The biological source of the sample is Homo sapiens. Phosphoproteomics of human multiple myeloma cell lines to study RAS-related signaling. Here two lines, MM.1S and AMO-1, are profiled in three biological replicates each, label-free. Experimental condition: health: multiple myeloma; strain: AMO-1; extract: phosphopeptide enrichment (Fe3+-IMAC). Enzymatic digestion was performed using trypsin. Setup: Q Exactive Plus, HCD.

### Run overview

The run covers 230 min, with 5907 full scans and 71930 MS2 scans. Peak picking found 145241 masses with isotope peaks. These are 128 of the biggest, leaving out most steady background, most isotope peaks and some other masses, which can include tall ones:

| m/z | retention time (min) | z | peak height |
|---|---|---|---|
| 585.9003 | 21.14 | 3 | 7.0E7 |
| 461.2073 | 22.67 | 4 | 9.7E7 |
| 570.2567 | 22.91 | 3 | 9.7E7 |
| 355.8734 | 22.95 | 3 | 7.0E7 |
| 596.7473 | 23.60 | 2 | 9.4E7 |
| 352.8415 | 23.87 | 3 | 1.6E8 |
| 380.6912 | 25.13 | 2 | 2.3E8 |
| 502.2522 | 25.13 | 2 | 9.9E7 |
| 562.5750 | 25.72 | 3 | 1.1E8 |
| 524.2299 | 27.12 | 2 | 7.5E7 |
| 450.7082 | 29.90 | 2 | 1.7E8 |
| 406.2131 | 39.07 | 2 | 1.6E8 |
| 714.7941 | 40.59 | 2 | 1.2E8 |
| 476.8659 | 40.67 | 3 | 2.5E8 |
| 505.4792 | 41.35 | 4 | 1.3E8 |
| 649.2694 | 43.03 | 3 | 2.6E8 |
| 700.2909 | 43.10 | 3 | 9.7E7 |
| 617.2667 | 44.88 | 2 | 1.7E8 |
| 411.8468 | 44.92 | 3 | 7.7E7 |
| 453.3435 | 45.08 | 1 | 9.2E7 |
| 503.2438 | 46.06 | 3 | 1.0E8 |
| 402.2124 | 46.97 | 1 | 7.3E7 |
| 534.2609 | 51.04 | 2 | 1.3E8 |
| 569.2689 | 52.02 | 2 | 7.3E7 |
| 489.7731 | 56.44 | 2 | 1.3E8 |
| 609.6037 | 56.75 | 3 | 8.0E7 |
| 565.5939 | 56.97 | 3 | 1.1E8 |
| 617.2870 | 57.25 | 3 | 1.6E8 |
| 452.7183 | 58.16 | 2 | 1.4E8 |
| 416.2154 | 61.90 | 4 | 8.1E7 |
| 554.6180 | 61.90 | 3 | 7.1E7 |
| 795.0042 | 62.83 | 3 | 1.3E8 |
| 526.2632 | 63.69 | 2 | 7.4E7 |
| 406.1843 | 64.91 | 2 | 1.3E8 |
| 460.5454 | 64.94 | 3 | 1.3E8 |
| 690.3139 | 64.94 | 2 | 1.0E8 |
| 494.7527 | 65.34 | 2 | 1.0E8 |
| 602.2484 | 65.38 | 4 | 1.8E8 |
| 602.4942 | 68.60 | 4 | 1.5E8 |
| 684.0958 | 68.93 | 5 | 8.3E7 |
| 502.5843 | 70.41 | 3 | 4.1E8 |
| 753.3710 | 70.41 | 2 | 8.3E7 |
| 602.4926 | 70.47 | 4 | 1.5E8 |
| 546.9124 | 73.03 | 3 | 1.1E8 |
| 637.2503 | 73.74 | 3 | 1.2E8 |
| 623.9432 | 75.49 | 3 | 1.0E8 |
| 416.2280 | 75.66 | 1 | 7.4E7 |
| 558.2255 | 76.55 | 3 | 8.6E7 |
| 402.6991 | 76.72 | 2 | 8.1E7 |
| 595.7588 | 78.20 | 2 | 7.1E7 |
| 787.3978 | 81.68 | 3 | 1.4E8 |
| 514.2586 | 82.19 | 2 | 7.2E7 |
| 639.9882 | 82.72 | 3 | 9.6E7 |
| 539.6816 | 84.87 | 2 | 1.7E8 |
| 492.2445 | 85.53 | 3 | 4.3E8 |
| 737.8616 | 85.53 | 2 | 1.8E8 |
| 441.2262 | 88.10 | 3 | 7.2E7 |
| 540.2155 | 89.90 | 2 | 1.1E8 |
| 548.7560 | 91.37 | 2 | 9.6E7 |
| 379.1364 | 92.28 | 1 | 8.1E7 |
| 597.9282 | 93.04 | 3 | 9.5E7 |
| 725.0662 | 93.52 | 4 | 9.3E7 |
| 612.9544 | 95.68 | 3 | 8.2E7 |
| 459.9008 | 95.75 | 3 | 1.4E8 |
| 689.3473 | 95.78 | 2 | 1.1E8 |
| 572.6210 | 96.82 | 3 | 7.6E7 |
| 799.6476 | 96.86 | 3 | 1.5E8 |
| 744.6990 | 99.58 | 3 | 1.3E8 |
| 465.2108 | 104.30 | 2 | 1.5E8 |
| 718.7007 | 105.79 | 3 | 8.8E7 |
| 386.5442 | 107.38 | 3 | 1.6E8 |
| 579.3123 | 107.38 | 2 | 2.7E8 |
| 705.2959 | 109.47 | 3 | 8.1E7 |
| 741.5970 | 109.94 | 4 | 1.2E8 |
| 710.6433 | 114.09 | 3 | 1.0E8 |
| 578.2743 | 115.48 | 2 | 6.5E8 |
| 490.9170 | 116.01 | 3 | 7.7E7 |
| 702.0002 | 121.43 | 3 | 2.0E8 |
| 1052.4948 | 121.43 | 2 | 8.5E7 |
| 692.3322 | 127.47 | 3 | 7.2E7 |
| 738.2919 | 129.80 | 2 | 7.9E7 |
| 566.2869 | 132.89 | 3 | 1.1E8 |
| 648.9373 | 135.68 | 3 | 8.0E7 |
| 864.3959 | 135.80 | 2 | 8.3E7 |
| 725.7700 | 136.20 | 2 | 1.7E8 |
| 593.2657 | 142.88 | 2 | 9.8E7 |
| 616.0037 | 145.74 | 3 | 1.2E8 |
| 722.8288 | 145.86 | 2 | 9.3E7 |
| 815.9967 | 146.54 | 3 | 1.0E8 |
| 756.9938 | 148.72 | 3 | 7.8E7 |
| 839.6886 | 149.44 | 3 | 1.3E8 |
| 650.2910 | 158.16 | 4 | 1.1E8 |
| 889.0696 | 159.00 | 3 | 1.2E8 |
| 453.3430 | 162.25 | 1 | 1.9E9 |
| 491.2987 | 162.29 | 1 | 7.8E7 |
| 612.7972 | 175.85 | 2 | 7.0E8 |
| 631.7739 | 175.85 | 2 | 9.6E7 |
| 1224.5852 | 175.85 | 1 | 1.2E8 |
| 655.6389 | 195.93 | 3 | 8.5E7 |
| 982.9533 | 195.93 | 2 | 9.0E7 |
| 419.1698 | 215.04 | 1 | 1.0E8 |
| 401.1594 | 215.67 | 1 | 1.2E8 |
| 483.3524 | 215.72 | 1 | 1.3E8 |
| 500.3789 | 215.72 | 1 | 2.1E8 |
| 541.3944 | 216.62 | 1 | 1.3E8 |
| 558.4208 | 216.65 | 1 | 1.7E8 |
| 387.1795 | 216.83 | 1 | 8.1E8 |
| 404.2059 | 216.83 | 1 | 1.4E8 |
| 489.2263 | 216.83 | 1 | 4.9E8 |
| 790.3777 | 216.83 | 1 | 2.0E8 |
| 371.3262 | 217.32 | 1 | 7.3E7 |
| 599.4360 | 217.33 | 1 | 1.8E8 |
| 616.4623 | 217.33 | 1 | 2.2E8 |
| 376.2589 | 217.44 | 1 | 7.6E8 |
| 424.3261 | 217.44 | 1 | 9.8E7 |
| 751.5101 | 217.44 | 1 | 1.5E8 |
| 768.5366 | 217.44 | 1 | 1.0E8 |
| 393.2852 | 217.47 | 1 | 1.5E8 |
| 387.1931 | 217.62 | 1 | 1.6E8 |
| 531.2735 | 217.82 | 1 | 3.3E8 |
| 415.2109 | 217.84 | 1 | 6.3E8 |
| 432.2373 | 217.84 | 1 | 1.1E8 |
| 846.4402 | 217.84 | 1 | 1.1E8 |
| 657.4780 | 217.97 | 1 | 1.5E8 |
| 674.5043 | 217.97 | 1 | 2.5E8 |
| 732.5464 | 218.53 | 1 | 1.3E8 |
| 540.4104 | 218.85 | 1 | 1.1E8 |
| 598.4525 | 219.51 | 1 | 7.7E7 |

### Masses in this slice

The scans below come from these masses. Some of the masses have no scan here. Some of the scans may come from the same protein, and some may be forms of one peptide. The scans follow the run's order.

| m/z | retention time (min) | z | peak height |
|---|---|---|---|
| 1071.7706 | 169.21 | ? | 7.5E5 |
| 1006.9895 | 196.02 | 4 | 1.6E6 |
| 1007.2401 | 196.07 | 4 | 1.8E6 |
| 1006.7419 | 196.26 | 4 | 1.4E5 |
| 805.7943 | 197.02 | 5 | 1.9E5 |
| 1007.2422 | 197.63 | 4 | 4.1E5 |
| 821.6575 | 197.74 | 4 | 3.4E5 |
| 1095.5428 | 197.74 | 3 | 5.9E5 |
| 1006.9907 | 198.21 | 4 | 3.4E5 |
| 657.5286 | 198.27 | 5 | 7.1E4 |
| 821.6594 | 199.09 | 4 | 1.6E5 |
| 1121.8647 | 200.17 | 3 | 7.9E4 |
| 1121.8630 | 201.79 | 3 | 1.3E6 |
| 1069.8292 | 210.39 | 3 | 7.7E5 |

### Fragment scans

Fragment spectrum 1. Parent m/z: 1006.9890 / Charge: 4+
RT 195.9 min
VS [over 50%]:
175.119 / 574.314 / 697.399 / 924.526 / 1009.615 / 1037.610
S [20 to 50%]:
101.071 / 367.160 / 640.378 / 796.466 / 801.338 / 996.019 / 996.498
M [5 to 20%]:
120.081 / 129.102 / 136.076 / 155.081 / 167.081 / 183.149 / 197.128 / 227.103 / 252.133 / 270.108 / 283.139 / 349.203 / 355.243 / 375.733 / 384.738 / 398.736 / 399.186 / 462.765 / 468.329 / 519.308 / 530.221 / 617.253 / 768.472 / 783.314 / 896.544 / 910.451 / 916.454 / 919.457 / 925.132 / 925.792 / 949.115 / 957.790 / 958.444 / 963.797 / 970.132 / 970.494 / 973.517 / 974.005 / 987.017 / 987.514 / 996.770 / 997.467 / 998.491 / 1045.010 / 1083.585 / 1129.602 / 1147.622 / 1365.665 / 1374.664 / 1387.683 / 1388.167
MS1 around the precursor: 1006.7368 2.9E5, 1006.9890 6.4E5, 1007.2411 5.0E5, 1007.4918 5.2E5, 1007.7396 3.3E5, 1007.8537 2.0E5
Possible identities:
1. RVVLGDGVQLPPGDYSTT[+79.9663]PGGTLFSTT[+79.9663]PGGTRIIYDR as its M+1 isotope (confidence 15%)
2. RVVLGDGVQLPPGDYSTT[+79.9663]PGGTLFS[+79.9663]TTPGGTRIIYDR as its M+1 isotope (confidence 15%)
3. RVVLGDGVQLPPGDYSTT[+79.9663]PGGT[+79.9663]LFSTTPGGTRIIYDR as its M+1 isotope (confidence 10%)
4. RVVLGDGVQLPPGDYS[+79.9663]TTPGGTLFSTT[+79.9663]PGGTRIIYDR as its M+1 isotope (confidence 10%)
5. anything else (confidence 50%)
The fragments leave the site open.
Identified fragments (top candidate):
101.071  Q immonium
120.081  b2-17^2+
136.076  Y immonium
155.081  int. PG
175.119  y1
252.133  int. PPG
270.108  int. PGD
349.203  b7^2+
355.243  b3
367.160  int. PPGD
398.736  b8^2+
462.765  b9^2+
468.329  b4
519.308  b10^2+
530.221  int. PPGDY
574.314  y10^2+
617.253  int. PPGDYS
640.378  b6
697.399  b7
768.472  a8
796.466  b8
924.526  b9
996.019  y19-98^2+
1009.615  a10
1037.610  b10
1045.010  y19^2+
1129.602  y10-18
1147.622  y10

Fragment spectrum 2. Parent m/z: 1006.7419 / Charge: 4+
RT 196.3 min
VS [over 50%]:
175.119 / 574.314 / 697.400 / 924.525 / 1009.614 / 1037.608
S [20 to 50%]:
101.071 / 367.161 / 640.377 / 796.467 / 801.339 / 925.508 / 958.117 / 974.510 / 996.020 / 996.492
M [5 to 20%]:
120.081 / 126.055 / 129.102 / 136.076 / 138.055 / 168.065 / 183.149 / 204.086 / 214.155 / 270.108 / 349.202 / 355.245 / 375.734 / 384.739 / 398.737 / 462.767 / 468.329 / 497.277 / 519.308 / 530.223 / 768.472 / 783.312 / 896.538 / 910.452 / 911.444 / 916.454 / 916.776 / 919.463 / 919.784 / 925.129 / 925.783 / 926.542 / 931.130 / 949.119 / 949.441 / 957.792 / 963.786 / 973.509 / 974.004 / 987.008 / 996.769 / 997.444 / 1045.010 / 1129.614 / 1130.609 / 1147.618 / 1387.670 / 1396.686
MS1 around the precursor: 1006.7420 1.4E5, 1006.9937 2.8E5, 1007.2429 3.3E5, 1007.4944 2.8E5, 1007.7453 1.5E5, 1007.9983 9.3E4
Possible identities:
1. RVVLGDGVQLPPGDYSTT[+79.9663]PGGTLFS[+79.9663]TTPGGTRIIYDR (confidence 20%)
2. RVVLGDGVQLPPGDYSTT[+79.9663]PGGTLFSTT[+79.9663]PGGTRIIYDR (confidence 15%)
3. RVVLGDGVQLPPGDYS[+79.9663]TTPGGTLFS[+79.9663]TTPGGTRIIYDR (confidence 10%)
4. RVVLGDGVQLPPGDYSTT[+79.9663]PGGT[+79.9663]LFSTTPGGTRIIYDR (confidence 10%)
5. anything else (confidence 45%)
The fragments leave the site open.
Identified fragments (top candidate):
101.071  Q immonium
120.081  b2-17^2+
136.076  Y immonium
175.119  y1
270.108  int. PGD
349.202  b7^2+
355.245  b3
367.161  int. PPGD
398.737  b8^2+
462.767  b9^2+
468.329  b4
497.277  y8^2+
519.308  b10^2+
530.223  int. PPGDY
574.314  y10^2+
640.377  b6
697.400  b7
768.472  a8
796.467  b8
924.525  b9
996.020  y19-98^2+
1009.614  a10
1037.608  b10
1045.010  y19^2+
1129.614  y10-18
1130.609  y10-18 13C
1147.618  y10

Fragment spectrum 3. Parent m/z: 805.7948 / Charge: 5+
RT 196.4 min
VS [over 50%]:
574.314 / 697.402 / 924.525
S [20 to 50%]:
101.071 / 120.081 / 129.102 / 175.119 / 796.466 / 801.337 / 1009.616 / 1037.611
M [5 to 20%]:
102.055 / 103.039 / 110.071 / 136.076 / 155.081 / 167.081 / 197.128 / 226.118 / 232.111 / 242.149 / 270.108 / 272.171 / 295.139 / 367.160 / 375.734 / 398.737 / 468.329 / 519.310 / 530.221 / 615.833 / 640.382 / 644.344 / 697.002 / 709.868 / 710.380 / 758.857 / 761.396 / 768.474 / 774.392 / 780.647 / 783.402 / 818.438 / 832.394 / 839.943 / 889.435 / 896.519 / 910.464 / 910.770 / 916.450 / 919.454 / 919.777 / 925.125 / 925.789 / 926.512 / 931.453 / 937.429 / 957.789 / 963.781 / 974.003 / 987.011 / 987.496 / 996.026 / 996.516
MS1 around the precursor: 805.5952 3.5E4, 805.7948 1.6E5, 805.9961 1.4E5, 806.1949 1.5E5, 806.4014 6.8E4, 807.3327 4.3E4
Possible identities:
1. RVVLGDGVQLPPGDYSTT[+79.9663]PGGTLFSTT[+79.9663]PGGTRIIYDR as its M+1 isotope (confidence 40%)
2. RVVLGDGVQLPPGDYS[+79.9663]TTPGGTLFSTT[+79.9663]PGGTRIIYDR as its M+1 isotope (confidence 20%)
3. RVVLGDGVQLPPGDYST[+79.9663]TPGGTLFSTT[+79.9663]PGGTRIIYDR as its M+1 isotope (confidence 10%)
4. RVVLGDGVQLPPGDY[+79.9663]STTPGGTLFSTT[+79.9663]PGGTRIIYDR as its M+1 isotope (confidence 10%)
5. anything else (confidence 20%)
The fragments leave the site open.
Identified fragments (top candidate):
101.071  Q immonium
120.081  b2-17^2+
136.076  Y immonium
155.081  int. PG
175.119  y1
242.149  int. QL
270.108  int. PGD
367.160  int. PPGD
398.737  b8^2+
468.329  b4
519.310  b10^2+
530.221  int. PPGDY
574.314  y10^2+
615.833  y11-98^2+
640.382  b6
697.002  y19^3+
697.402  b7
709.868  y13-98^2+
758.857  y13^2+
768.474  a8
783.402  y14-98^2+
796.466  b8
832.394  y14^2+
839.943  y15-98^2+
924.525  b9
996.026  y19-98^2+
996.516  b20-98^2+
1009.616  a10
1037.611  b10

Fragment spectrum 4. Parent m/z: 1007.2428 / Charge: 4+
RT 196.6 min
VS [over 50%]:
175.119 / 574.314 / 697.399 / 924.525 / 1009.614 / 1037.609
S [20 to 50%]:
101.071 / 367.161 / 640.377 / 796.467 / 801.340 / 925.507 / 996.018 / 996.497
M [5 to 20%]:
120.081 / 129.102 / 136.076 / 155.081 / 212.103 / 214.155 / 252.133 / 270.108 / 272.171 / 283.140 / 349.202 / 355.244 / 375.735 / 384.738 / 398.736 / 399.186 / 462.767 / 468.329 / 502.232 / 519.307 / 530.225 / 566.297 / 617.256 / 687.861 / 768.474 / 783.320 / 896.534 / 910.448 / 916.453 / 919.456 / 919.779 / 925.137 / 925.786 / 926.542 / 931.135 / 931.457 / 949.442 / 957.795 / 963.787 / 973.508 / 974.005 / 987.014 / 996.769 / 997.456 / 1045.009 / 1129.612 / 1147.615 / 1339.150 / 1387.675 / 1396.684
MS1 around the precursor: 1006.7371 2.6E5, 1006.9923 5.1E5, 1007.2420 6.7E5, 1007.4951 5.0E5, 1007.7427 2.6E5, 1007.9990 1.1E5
Possible identities:
1. RVVLGDGVQLPPGDYSTT[+79.9663]PGGTLFS[+79.9663]TTPGGTRIIYDR as its M+2 isotope (confidence 15%)
2. RVVLGDGVQLPPGDYSTT[+79.9663]PGGTLFSTT[+79.9663]PGGTRIIYDR as its M+2 isotope (confidence 15%)
3. RVVLGDGVQLPPGDYS[+79.9663]TTPGGTLFS[+79.9663]TTPGGTRIIYDR as its M+2 isotope (confidence 10%)
4. RVVLGDGVQLPPGDYSTT[+79.9663]PGGT[+79.9663]LFSTTPGGTRIIYDR as its M+2 isotope (confidence 10%)
5. anything else (confidence 50%)
The fragments leave the site open.
Identified fragments (top candidate):
101.071  Q immonium
120.081  b2-17^2+
136.076  Y immonium
155.081  int. PG
175.119  y1
212.103  int. PGG
252.133  int. PPG
270.108  int. PGD
349.202  b7^2+
355.244  b3
367.161  int. PPGD
398.736  b8^2+
462.767  b9^2+
468.329  b4
519.307  b10^2+
530.225  int. PPGDY
566.297  y4
574.314  y10^2+
617.256  int. PPGDYS
640.377  b6
697.399  b7
768.474  a8
796.467  b8
896.534  a9
924.525  b9
996.018  y19-98^2+
1009.614  a10
1037.609  b10
1045.009  y19^2+
1129.612  y10-18
1147.615  y10

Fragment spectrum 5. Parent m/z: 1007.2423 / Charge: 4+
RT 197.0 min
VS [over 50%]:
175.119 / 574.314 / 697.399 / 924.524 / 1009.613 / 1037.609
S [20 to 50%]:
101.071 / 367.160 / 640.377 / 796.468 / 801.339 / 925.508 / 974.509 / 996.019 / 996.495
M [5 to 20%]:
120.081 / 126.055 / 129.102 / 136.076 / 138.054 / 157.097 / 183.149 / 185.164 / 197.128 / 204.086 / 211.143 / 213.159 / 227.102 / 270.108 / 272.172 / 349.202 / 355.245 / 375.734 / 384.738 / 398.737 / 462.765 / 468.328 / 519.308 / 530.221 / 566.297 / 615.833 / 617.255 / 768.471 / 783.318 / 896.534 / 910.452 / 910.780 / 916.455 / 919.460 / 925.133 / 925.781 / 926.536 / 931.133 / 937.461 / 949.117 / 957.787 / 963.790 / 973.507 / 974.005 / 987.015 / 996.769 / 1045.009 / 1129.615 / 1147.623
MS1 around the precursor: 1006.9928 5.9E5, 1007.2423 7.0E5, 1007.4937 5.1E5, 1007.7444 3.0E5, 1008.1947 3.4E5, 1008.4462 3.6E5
Possible identities:
1. RVVLGDGVQLPPGDYSTT[+79.9663]PGGTLFSTT[+79.9663]PGGTRIIYDR as its M+2 isotope (confidence 35%)
2. RVVLGDGVQLPPGDYS[+79.9663]TTPGGTLFSTT[+79.9663]PGGTRIIYDR as its M+2 isotope (confidence 20%)
3. RVVLGDGVQLPPGDY[+79.9663]STTPGGTLFSTT[+79.9663]PGGTRIIYDR as its M+2 isotope (confidence 5%)
4. RVVLGDGVQLPPGDYST[+79.9663]TPGGTLFSTT[+79.9663]PGGTRIIYDR as its M+2 isotope (confidence 5%)
5. anything else (confidence 35%)
The fragments leave the site open.
Identified fragments (top candidate):
101.071  Q immonium
120.081  b2-17^2+
129.102  int. GV-28
136.076  Y immonium
157.097  int. GV
175.119  y1
183.149  int. LP-28
185.164  int. VL-28
211.143  int. LP
213.159  int. VL
270.108  int. PGD
349.202  b7^2+
355.245  b3
367.160  int. PPGD
398.737  b8^2+
462.765  b9^2+
468.328  b4
519.308  b10^2+
530.221  int. PPGDY
566.297  y4
574.314  y10^2+
615.833  y11-98^2+
617.255  int. PPGDYS
640.377  b6
697.399  b7
768.471  a8
796.468  b8
896.534  a9
924.524  b9
996.019  y19-98^2+
1009.613  a10
1037.609  b10
1045.009  y19^2+
1129.615  y10-18
1147.623  y10

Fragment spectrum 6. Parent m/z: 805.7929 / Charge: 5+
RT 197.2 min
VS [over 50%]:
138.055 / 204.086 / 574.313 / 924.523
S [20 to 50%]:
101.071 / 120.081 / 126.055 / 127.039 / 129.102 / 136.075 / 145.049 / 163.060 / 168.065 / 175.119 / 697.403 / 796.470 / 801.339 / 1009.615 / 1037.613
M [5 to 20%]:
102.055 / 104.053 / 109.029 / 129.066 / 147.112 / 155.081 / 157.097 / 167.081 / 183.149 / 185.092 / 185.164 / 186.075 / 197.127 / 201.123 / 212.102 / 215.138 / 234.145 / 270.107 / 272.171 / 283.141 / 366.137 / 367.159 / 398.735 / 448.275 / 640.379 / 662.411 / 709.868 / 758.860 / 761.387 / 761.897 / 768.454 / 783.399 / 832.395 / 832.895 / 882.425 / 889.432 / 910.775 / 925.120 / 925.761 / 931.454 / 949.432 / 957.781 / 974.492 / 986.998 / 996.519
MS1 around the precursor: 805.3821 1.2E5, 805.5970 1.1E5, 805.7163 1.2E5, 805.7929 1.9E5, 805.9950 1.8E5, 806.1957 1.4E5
Possible identities:
1. RVVLGDGVQLPPGDYSTT[+79.9663]PGGTLFSTT[+79.9663]PGGTRIIYDR as its M+1 isotope (confidence 20%)
2. RVVLGDGVQLPPGDYS[+79.9663]TTPGGTLFSTT[+79.9663]PGGTRIIYDR as its M+1 isotope (confidence 15%)
3. RVVLGDGVQLPPGDYSTT[+79.9663]PGGTLFS[+79.9663]TTPGGTRIIYDR as its M+1 isotope (confidence 10%)
4. RVVLGDGVQLPPGDYS[+79.9663]TTPGGTLFS[+79.9663]TTPGGTRIIYDR as its M+1 isotope (confidence 5%)
5. anything else (confidence 50%)
The fragments leave the site open.
Identified fragments (top candidate):
101.071  Q immonium
120.081  b2-17^2+
136.075  Y immonium
175.119  y1
212.102  int. PGG
270.107  int. PGD
367.159  int. PPGD
398.735  b8^2+
574.313  y10^2+
640.379  b6
697.403  b7
709.868  y13-98^2+
758.860  y13^2+
783.399  y14-98^2+
796.470  b8
832.395  y14^2+
832.895  y14^2+ 13C
924.523  b9
996.519  b20-98^2+
1009.615  a10
1037.613  b10

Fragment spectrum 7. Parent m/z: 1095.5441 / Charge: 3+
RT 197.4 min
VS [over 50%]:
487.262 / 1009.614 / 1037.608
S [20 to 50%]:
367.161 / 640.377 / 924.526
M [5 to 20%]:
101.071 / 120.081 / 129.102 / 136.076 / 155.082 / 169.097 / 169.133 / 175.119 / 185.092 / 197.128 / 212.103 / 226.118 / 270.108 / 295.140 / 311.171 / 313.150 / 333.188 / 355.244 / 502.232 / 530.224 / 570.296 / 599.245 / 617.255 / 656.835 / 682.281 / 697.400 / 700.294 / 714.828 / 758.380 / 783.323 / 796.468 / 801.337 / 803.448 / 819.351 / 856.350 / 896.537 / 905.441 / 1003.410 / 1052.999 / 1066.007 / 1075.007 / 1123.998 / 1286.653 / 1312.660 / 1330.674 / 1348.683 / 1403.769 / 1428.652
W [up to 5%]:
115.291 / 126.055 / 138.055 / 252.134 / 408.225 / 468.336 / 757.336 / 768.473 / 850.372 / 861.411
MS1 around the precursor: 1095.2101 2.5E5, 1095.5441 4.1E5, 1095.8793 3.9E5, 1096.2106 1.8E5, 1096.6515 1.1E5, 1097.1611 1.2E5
Possible identities:
1. RVVLGDGVQLPPGDYSTTPGGTLFSTT[+79.9663]PGGTR as its M+1 isotope (confidence 80%)
2. RVVLGDGVQLPPGDYSTTPGGTLFS[+79.9663]TTPGGTR as its M+1 isotope (confidence 5%)
3. anything else (confidence 15%)
The fragments leave the site open.
Identified fragments (top candidate):
101.071  Q immonium
120.081  b2-17^2+
136.076  Y immonium
155.082  int. PG
175.119  y1
212.103  int. PGG
252.134  int. PPG
270.108  int. PGD
313.150  int. TPGG
333.188  y3
355.244  b3
367.161  int. PPGD
487.262  y5
530.224  int. PPGDY
570.296  y6-98
617.255  int. PPGDYS
640.377  b6
697.400  b7
714.828  y14^2+
758.380  y8-98
768.473  a8
796.468  b8
856.350  y8
905.441  y9-98
924.526  b9
1009.614  a10
1037.608  b10
1075.007  y22-98^2+
1123.998  y22^2+
1330.674  y14-98
1403.769  b14
1428.652  y14

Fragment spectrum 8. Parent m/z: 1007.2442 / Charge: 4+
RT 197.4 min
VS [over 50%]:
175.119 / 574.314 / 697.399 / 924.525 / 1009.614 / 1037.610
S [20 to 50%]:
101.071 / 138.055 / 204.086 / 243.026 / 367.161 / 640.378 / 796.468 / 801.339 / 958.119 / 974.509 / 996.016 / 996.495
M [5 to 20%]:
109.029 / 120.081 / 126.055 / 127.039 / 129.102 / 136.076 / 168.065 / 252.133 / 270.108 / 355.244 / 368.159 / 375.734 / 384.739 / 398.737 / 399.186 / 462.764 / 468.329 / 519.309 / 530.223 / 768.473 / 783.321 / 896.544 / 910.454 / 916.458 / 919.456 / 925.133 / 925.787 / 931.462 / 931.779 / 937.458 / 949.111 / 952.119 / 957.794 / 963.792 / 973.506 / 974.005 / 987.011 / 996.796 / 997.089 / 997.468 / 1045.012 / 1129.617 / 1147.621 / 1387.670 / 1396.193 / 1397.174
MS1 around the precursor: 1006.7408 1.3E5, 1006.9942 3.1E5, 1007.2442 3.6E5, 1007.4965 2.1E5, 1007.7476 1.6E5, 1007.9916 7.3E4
Possible identities:
1. RVVLGDGVQLPPGDYSTT[+79.9663]PGGTLFS[+79.9663]TTPGGTRIIYDR as its M+2 isotope (confidence 15%)
2. RVVLGDGVQLPPGDYSTT[+79.9663]PGGTLFSTT[+79.9663]PGGTRIIYDR as its M+2 isotope (confidence 15%)
3. RVVLGDGVQLPPGDYSTT[+79.9663]PGGT[+79.9663]LFSTTPGGTRIIYDR as its M+2 isotope (confidence 10%)
4. RVVLGDGVQLPPGDYS[+79.9663]TTPGGTLFS[+79.9663]TTPGGTRIIYDR as its M+2 isotope (confidence 10%)
5. anything else (confidence 50%)
The fragments leave the site open.
Identified fragments (top candidate):
101.071  Q immonium
120.081  b2-17^2+
136.076  Y immonium
175.119  y1
252.133  int. PPG
270.108  int. PGD
355.244  b3
367.161  int. PPGD
398.737  b8^2+
462.764  b9^2+
468.329  b4
519.309  b10^2+
530.223  int. PPGDY
574.314  y10^2+
640.378  b6
697.399  b7
768.473  a8
796.468  b8
924.525  b9
996.016  y19-98^2+
1009.614  a10
1037.610  b10
1045.012  y19^2+
1129.617  y10-18
1147.621  y10

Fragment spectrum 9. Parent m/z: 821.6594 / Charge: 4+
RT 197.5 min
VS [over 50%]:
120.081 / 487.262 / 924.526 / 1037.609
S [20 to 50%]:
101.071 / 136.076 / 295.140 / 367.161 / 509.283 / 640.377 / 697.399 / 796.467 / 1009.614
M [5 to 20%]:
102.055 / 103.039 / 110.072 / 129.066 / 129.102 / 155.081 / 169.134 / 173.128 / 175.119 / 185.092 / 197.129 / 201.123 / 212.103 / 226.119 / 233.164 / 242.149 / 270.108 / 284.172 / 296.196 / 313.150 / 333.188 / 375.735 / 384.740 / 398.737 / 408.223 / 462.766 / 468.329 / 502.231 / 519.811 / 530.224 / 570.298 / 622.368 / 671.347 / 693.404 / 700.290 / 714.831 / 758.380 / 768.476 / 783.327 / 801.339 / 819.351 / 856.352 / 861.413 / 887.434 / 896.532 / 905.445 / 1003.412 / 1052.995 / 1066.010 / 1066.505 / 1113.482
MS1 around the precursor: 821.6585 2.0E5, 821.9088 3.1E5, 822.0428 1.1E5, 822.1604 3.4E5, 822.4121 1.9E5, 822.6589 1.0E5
Possible identities:
1. RVVLGDGVQLPPGDYSTTPGGTLFSTT[+79.9663]PGGTR (confidence 90%)
Identified fragments:
101.071  Q immonium
120.081  b2-17^2+
136.076  Y immonium
155.081  int. PG
175.119  y1
212.103  int. PGG
242.149  int. QL
270.108  int. PGD
313.150  int. TPGG
333.188  y3
367.161  int. PPGD
398.737  b8^2+
462.766  b9^2+
468.329  b4
487.262  y5
530.224  int. PPGDY
570.298  y6-98
622.368  b6-18
640.377  b6
671.347  y7-98
697.399  b7
714.831  y14^2+
758.380  y8-98
768.476  a8
796.467  b8
856.352  y8
896.532  a9
905.445  y9-98
924.526  b9
1009.614  a10
1037.609  b10

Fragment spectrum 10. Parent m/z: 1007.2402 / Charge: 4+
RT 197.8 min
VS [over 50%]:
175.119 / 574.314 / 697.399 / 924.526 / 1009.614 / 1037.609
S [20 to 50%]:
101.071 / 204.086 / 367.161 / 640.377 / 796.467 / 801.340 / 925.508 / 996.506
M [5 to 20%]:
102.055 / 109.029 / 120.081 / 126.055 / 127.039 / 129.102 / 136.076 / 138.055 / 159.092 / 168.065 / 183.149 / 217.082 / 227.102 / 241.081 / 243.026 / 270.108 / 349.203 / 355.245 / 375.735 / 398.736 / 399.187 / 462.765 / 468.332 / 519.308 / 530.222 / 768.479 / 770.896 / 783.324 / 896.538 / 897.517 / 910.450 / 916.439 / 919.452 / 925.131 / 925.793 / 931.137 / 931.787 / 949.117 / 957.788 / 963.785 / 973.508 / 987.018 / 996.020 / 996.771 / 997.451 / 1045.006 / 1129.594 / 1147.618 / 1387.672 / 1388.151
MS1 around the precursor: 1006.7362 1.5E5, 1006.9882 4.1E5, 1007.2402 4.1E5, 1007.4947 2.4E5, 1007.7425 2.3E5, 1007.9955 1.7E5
Possible identities:
1. RVVLGDGVQLPPGDYSTT[+79.9663]PGGTLFSTT[+79.9663]PGGTRIIYDR as its M+2 isotope (confidence 20%)
2. RVVLGDGVQLPPGDYSTT[+79.9663]PGGTLFS[+79.9663]TTPGGTRIIYDR as its M+2 isotope (confidence 15%)
3. RVVLGDGVQLPPGDYS[+79.9663]TTPGGTLFSTT[+79.9663]PGGTRIIYDR as its M+2 isotope (confidence 10%)
4. RVVLGDGVQLPPGDYS[+79.9663]TTPGGTLFS[+79.9663]TTPGGTRIIYDR as its M+2 isotope (confidence 10%)
5. anything else (confidence 45%)
The fragments leave the site open.
Identified fragments (top candidate):
101.071  Q immonium
120.081  b2-17^2+
136.076  Y immonium
175.119  y1
270.108  int. PGD
349.203  b7^2+
355.245  b3
367.161  int. PPGD
398.736  b8^2+
462.765  b9^2+
468.332  b4
519.308  b10^2+
530.222  int. PPGDY
574.314  y10^2+
640.377  b6
697.399  b7
796.467  b8
924.526  b9
996.020  y19-98^2+
996.506  b20-98^2+
1009.614  a10
1037.609  b10
1045.006  y19^2+
1147.618  y10

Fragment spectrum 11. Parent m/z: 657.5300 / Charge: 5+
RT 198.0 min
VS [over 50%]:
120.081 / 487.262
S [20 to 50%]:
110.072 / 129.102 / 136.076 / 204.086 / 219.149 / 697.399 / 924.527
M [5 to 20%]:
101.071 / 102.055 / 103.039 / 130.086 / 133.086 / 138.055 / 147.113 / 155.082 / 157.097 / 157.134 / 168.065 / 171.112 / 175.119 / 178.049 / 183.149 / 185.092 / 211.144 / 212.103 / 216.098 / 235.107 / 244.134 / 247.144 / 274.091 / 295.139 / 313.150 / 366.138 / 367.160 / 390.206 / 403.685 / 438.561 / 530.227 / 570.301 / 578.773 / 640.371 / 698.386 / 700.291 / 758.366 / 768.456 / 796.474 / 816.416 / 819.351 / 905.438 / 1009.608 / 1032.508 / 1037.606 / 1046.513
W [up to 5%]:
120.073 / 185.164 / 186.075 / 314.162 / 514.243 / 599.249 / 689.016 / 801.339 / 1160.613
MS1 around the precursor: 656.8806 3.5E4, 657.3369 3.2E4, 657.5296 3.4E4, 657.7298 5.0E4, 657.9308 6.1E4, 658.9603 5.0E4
Same neutral mass as scan 9, at another charge and at about the same time. The peaks in common include scan 9's b6, b7, b8, b9, b10, y1 and y5.
Possible identities:
1. RVVLGDGVQLPPGDYSTTPGGTLFSTT[+79.9663]PGGTR (confidence 60%)
2. RVVLGDGVQLPPGDYSTTPGGTLFS[+79.9663]TTPGGTR (confidence 20%)
3. RVVLGDGVQLPPGDYSTTPGGTLFST[+79.9663]TPGGTR (confidence 5%)
4. anything else (confidence 15%)
The fragments leave the site open.
Identified fragments (top candidate):
101.071  Q immonium
120.081  b2-17^2+
136.076  Y immonium
175.119  y1
212.103  int. PGG
216.098  int. GGT
244.134  y5^2+
313.150  int. TPGG
367.160  int. PPGD
390.206  y4
487.262  y5
530.227  int. PPGDY
570.301  y6-98
640.371  b6
697.399  b7
758.366  y8-98
796.474  b8
905.438  y9-98
924.527  b9
1009.608  a10
1037.606  b10

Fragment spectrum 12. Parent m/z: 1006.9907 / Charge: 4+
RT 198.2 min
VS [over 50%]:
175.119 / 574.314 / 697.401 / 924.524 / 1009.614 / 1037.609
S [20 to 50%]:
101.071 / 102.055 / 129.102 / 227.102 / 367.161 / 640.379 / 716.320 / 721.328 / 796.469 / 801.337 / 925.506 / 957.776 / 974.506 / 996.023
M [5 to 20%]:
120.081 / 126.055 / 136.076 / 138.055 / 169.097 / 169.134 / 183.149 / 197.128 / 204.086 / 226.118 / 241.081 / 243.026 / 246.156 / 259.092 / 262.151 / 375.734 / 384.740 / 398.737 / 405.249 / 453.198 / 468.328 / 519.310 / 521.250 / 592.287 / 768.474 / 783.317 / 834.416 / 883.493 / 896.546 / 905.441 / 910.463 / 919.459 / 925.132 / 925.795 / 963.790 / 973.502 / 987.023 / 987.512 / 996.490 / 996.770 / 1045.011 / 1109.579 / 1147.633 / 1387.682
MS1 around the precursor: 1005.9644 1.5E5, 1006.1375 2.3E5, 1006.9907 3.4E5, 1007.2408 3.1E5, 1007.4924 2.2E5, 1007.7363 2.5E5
Possible identities:
1. RVVLGDGVQLPPGDYSTT[+79.9663]PGGTLFSTT[+79.9663]PGGTRIIYDR as its M+1 isotope (confidence 15%)
2. RVVLGDGVQLPPGDYSTT[+79.9663]PGGTLFS[+79.9663]TTPGGTRIIYDR as its M+1 isotope (confidence 15%)
3. RVVLGDGVQLPPGDYS[+79.9663]TTPGGTLFSTT[+79.9663]PGGTRIIYDR as its M+1 isotope (confidence 10%)
4. RVVLGDGVQLPPGDYSTT[+79.9663]PGGT[+79.9663]LFSTTPGGTRIIYDR as its M+1 isotope (confidence 10%)
5. anything else (confidence 50%)
The fragments leave the site open.
Identified fragments (top candidate):
101.071  Q immonium
120.081  b2-17^2+
136.076  Y immonium
175.119  y1
367.161  int. PPGD
398.737  b8^2+
468.328  b4
519.310  b10^2+
574.314  y10^2+
640.379  b6
697.401  b7
768.474  a8
796.469  b8
924.524  b9
996.023  y19-98^2+
996.490  y18^2+
1009.614  a10
1037.609  b10
1045.011  y19^2+
1147.633  y10

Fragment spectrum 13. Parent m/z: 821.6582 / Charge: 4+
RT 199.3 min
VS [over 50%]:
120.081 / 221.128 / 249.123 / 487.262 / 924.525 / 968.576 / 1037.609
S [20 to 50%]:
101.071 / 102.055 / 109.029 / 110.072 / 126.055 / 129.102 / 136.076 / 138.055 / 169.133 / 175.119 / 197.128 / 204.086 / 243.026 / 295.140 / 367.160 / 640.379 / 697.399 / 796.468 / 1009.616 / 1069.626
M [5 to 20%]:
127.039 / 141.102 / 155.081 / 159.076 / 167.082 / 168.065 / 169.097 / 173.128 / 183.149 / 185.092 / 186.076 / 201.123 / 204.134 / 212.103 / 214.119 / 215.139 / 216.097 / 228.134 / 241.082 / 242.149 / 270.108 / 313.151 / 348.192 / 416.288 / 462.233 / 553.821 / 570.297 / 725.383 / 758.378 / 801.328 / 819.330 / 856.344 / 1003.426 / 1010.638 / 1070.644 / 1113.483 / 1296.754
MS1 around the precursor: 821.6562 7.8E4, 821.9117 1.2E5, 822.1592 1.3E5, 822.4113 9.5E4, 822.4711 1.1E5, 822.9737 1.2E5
Same precursor as scan 9, but 2 min later. Recurring here: that scan's b6, b7, b8, b9, b10, y1 and y5.
Possible identities:
1. RVVLGDGVQLPPGDYSTTPGGTLFSTT[+79.9663]PGGTR (confidence 80%)
2. anything else (confidence 20%)
Identified fragments:
101.071  Q immonium
120.081  b2-17^2+
136.076  Y immonium
175.119  y1
212.103  int. PGG
216.097  int. GGT
270.108  int. PGD
313.151  int. TPGG
348.192  int. LFS
367.160  int. PPGD
487.262  y5
570.297  y6-98
640.379  b6
697.399  b7
758.378  y8-98
796.468  b8
924.525  b9
1003.426  y9
1009.616  a10
1037.609  b10

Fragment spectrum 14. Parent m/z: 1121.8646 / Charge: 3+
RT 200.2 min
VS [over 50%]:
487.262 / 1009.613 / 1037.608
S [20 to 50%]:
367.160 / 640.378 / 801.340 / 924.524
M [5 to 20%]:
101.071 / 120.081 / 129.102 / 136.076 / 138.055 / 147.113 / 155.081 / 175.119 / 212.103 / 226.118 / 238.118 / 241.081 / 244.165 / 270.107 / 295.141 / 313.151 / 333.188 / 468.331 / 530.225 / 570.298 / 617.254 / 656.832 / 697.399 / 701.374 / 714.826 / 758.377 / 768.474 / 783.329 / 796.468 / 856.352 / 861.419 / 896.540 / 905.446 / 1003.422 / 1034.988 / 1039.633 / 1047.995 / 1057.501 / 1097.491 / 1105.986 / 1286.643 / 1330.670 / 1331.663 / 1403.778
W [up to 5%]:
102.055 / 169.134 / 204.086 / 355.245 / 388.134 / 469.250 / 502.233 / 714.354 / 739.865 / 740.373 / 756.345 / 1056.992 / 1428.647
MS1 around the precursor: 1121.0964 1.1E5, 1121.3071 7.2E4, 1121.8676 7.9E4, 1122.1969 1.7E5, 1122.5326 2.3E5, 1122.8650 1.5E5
Relative to scan 9, this peptide measures about 79.96 Da heavier. The peaks in common include scan 9's b8, b9, b10, y1, y3, y5, y8 and y14^2+.
Possible identities:
1. RVVLGDGVQLPPGDYSTT[+79.9663]PGGTLFSTT[+79.9663]PGGTR (confidence 65%)
2. RVVLGDGVQLPPGDYS[+79.9663]TTPGGTLFSTT[+79.9663]PGGTR (confidence 15%)
3. RVVLGDGVQLPPGDY[+79.9663]STTPGGTLFSTT[+79.9663]PGGTR (confidence 5%)
4. anything else (confidence 15%)
The fragments leave the site open.
Identified fragments (top candidate):
101.071  Q immonium
120.081  b2-17^2+
136.076  Y immonium
155.081  int. PG
175.119  y1
212.103  int. PGG
270.107  int. PGD
313.151  int. PGGT
333.188  y3
355.245  b3
367.160  int. PPGD
468.331  b4
469.250  y5-18
487.262  y5
530.225  int. PPGDY
570.298  y6-98
617.254  int. PPGDYS
640.378  b6
697.399  b7
714.826  y14^2+
756.345  y15-98^2+
758.377  y8-98
768.474  a8
796.468  b8
856.352  y8
905.446  y9-98
924.524  b9
1003.422  y9
1009.613  a10
1037.608  b10
1330.670  y14-98
1331.663  y14-98 13C
1428.647  y14

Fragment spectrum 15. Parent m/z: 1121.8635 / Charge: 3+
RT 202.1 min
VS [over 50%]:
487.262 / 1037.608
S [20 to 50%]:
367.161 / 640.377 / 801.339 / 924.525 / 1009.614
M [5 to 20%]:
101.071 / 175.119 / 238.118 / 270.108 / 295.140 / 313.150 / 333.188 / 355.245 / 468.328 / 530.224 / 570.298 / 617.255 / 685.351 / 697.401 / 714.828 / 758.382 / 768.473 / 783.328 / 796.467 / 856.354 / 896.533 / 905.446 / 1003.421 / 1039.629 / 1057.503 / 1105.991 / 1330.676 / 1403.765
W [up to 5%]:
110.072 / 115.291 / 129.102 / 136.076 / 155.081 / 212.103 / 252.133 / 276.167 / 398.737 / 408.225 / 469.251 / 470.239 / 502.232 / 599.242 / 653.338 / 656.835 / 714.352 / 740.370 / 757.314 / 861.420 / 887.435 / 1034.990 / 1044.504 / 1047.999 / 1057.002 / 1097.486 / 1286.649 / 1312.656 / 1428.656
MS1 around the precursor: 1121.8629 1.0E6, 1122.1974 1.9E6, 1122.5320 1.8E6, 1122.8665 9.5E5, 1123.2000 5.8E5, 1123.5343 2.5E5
Possible identities:
1. RVVLGDGVQLPPGDYSTT[+79.9663]PGGTLFSTT[+79.9663]PGGTR (confidence 45%)
2. RVVLGDGVQLPPGDYS[+79.9663]TTPGGTLFSTT[+79.9663]PGGTR (confidence 25%)
3. RVVLGDGVQLPPGDYST[+79.9663]TPGGTLFSTT[+79.9663]PGGTR (confidence 10%)
4. RVVLGDGVQLPPGDY[+79.9663]STTPGGTLFSTT[+79.9663]PGGTR (confidence 10%)
The fragments leave the site open.
Identified fragments (top candidate):
101.071  Q immonium
136.076  Y immonium
155.081  int. PG
175.119  y1
212.103  int. PGG
252.133  int. PPG
270.108  int. PGD
276.167  y2
313.150  int. PGGT
333.188  y3
355.245  b3
367.161  int. PPGD
398.737  b8^2+
468.328  b4
469.251  y5-18
470.239  y5-17
487.262  y5
530.224  int. PPGDY
570.298  y6-98
617.255  int. PPGDYS
640.377  b6
697.401  b7
714.828  y14^2+
758.382  y8-98
768.473  a8
796.467  b8
856.354  y8
896.533  a9
905.446  y9-98
924.525  b9
1003.421  y9
1009.614  a10
1037.608  b10
1330.676  y14-98
1403.765  b14
1428.656  y14

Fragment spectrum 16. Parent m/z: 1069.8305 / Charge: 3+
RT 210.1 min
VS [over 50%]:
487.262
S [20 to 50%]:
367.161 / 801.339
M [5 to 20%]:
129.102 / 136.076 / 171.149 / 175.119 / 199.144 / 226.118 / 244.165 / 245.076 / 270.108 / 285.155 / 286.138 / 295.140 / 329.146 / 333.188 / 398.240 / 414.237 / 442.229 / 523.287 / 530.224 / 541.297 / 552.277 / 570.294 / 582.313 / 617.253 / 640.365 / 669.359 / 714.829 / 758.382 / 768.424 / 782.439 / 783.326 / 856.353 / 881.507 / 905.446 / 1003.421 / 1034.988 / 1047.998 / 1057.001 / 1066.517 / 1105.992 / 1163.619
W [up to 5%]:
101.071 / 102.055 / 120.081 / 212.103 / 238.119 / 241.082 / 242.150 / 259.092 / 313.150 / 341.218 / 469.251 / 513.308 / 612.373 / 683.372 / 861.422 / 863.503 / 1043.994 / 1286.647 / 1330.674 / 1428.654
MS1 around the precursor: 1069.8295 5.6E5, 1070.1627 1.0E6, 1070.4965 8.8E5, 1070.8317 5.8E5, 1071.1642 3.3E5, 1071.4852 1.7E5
Possible identities:
1. VVLGDGVQLPPGDYSTT[+79.9663]PGGTLFSTT[+79.9663]PGGTR (confidence 40%)
2. VVLGDGVQLPPGDYS[+79.9663]TTPGGTLFSTT[+79.9663]PGGTR (confidence 20%)
3. VVLGDGVQLPPGDYST[+79.9663]TPGGTLFSTT[+79.9663]PGGTR (confidence 10%)
4. VVLGDGVQLPPGDY[+79.9663]STTPGGTLFSTT[+79.9663]PGGTR (confidence 10%)
5. anything else (confidence 20%)
The fragments leave the site open.
Identified fragments (top candidate):
101.071  Q immonium
120.081  F immonium
136.076  Y immonium
171.149  a2
175.119  y1
199.144  b2
212.103  int. PGG
242.150  int. QL
270.108  int. PGD
285.155  int. GVQ
286.138  int. LGD
313.150  int. PGGT
329.146  int. GDGV
333.188  y3
341.218  int. VQL
367.161  int. PPGD
398.240  int. GVQL
469.251  y5-18
487.262  y5
523.287  b6-18
530.224  int. PPGDY
541.297  b6
570.294  y6-98
612.373  a7
617.253  int. PPGDYS
640.365  b7
714.829  y14^2+
758.382  y8-98
768.424  b8
856.353  y8
863.503  b9-18
881.507  b9
905.446  y9-98
1003.421  y9
1330.674  y14-98
1428.654  y14

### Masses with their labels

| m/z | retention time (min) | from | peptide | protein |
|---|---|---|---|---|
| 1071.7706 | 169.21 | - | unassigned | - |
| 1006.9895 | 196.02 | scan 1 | RVVLGDGVQLPPGDYSTT[+79.9663]PGGTLFSTT[+79.9663]PGGTRIIYDR as its M+1 isotope (only a guess) | EIF4EBP1, if the peptide is right |
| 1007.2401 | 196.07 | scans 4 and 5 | RVVLGDGVQLPPGDYSTT[+79.9663]PGGTLFSTT[+79.9663]PGGTRIIYDR as its M+2 isotope (only a guess) | EIF4EBP1, if the peptide is right |
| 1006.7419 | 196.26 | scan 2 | RVVLGDGVQLPPGDYSTT[+79.9663]PGGTLFS[+79.9663]TTPGGTRIIYDR (only a guess) | EIF4EBP1, if the peptide is right |
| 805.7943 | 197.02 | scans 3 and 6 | RVVLGDGVQLPPGDYSTT[+79.9663]PGGTLFSTT[+79.9663]PGGTRIIYDR as its M+1 isotope (only a guess) | EIF4EBP1, if the peptide is right |
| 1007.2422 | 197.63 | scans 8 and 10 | RVVLGDGVQLPPGDYSTT[+79.9663]PGGTLFSTT[+79.9663]PGGTRIIYDR as its M+2 isotope (only a guess) | EIF4EBP1, if the peptide is right |
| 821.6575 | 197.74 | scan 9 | RVVLGDGVQLPPGDYSTTPGGTLFSTT[+79.9663]PGGTR | EIF4EBP1 |
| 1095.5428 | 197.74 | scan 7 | RVVLGDGVQLPPGDYSTTPGGTLFSTT[+79.9663]PGGTR as its M+1 isotope (site uncertain) | EIF4EBP1 |
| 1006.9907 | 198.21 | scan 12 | RVVLGDGVQLPPGDYSTT[+79.9663]PGGTLFSTT[+79.9663]PGGTRIIYDR as its M+1 isotope (only a guess) | EIF4EBP1, if the peptide is right |
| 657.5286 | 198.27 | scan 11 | RVVLGDGVQLPPGDYSTTPGGTLFSTT[+79.9663]PGGTR (site uncertain) | EIF4EBP1 |
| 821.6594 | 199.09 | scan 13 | RVVLGDGVQLPPGDYSTTPGGTLFSTT[+79.9663]PGGTR (uncertain) | EIF4EBP1, if the peptide is right |
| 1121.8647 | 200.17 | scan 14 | RVVLGDGVQLPPGDYSTT[+79.9663]PGGTLFSTT[+79.9663]PGGTR (site uncertain) | EIF4EBP1 |
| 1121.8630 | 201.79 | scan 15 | RVVLGDGVQLPPGDYSTT[+79.9663]PGGTLFSTT[+79.9663]PGGTR (site uncertain) | EIF4EBP1 |
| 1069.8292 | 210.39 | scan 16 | VVLGDGVQLPPGDYSTT[+79.9663]PGGTLFSTT[+79.9663]PGGTR (only a guess) | EIF4EBP1, if the peptide is right |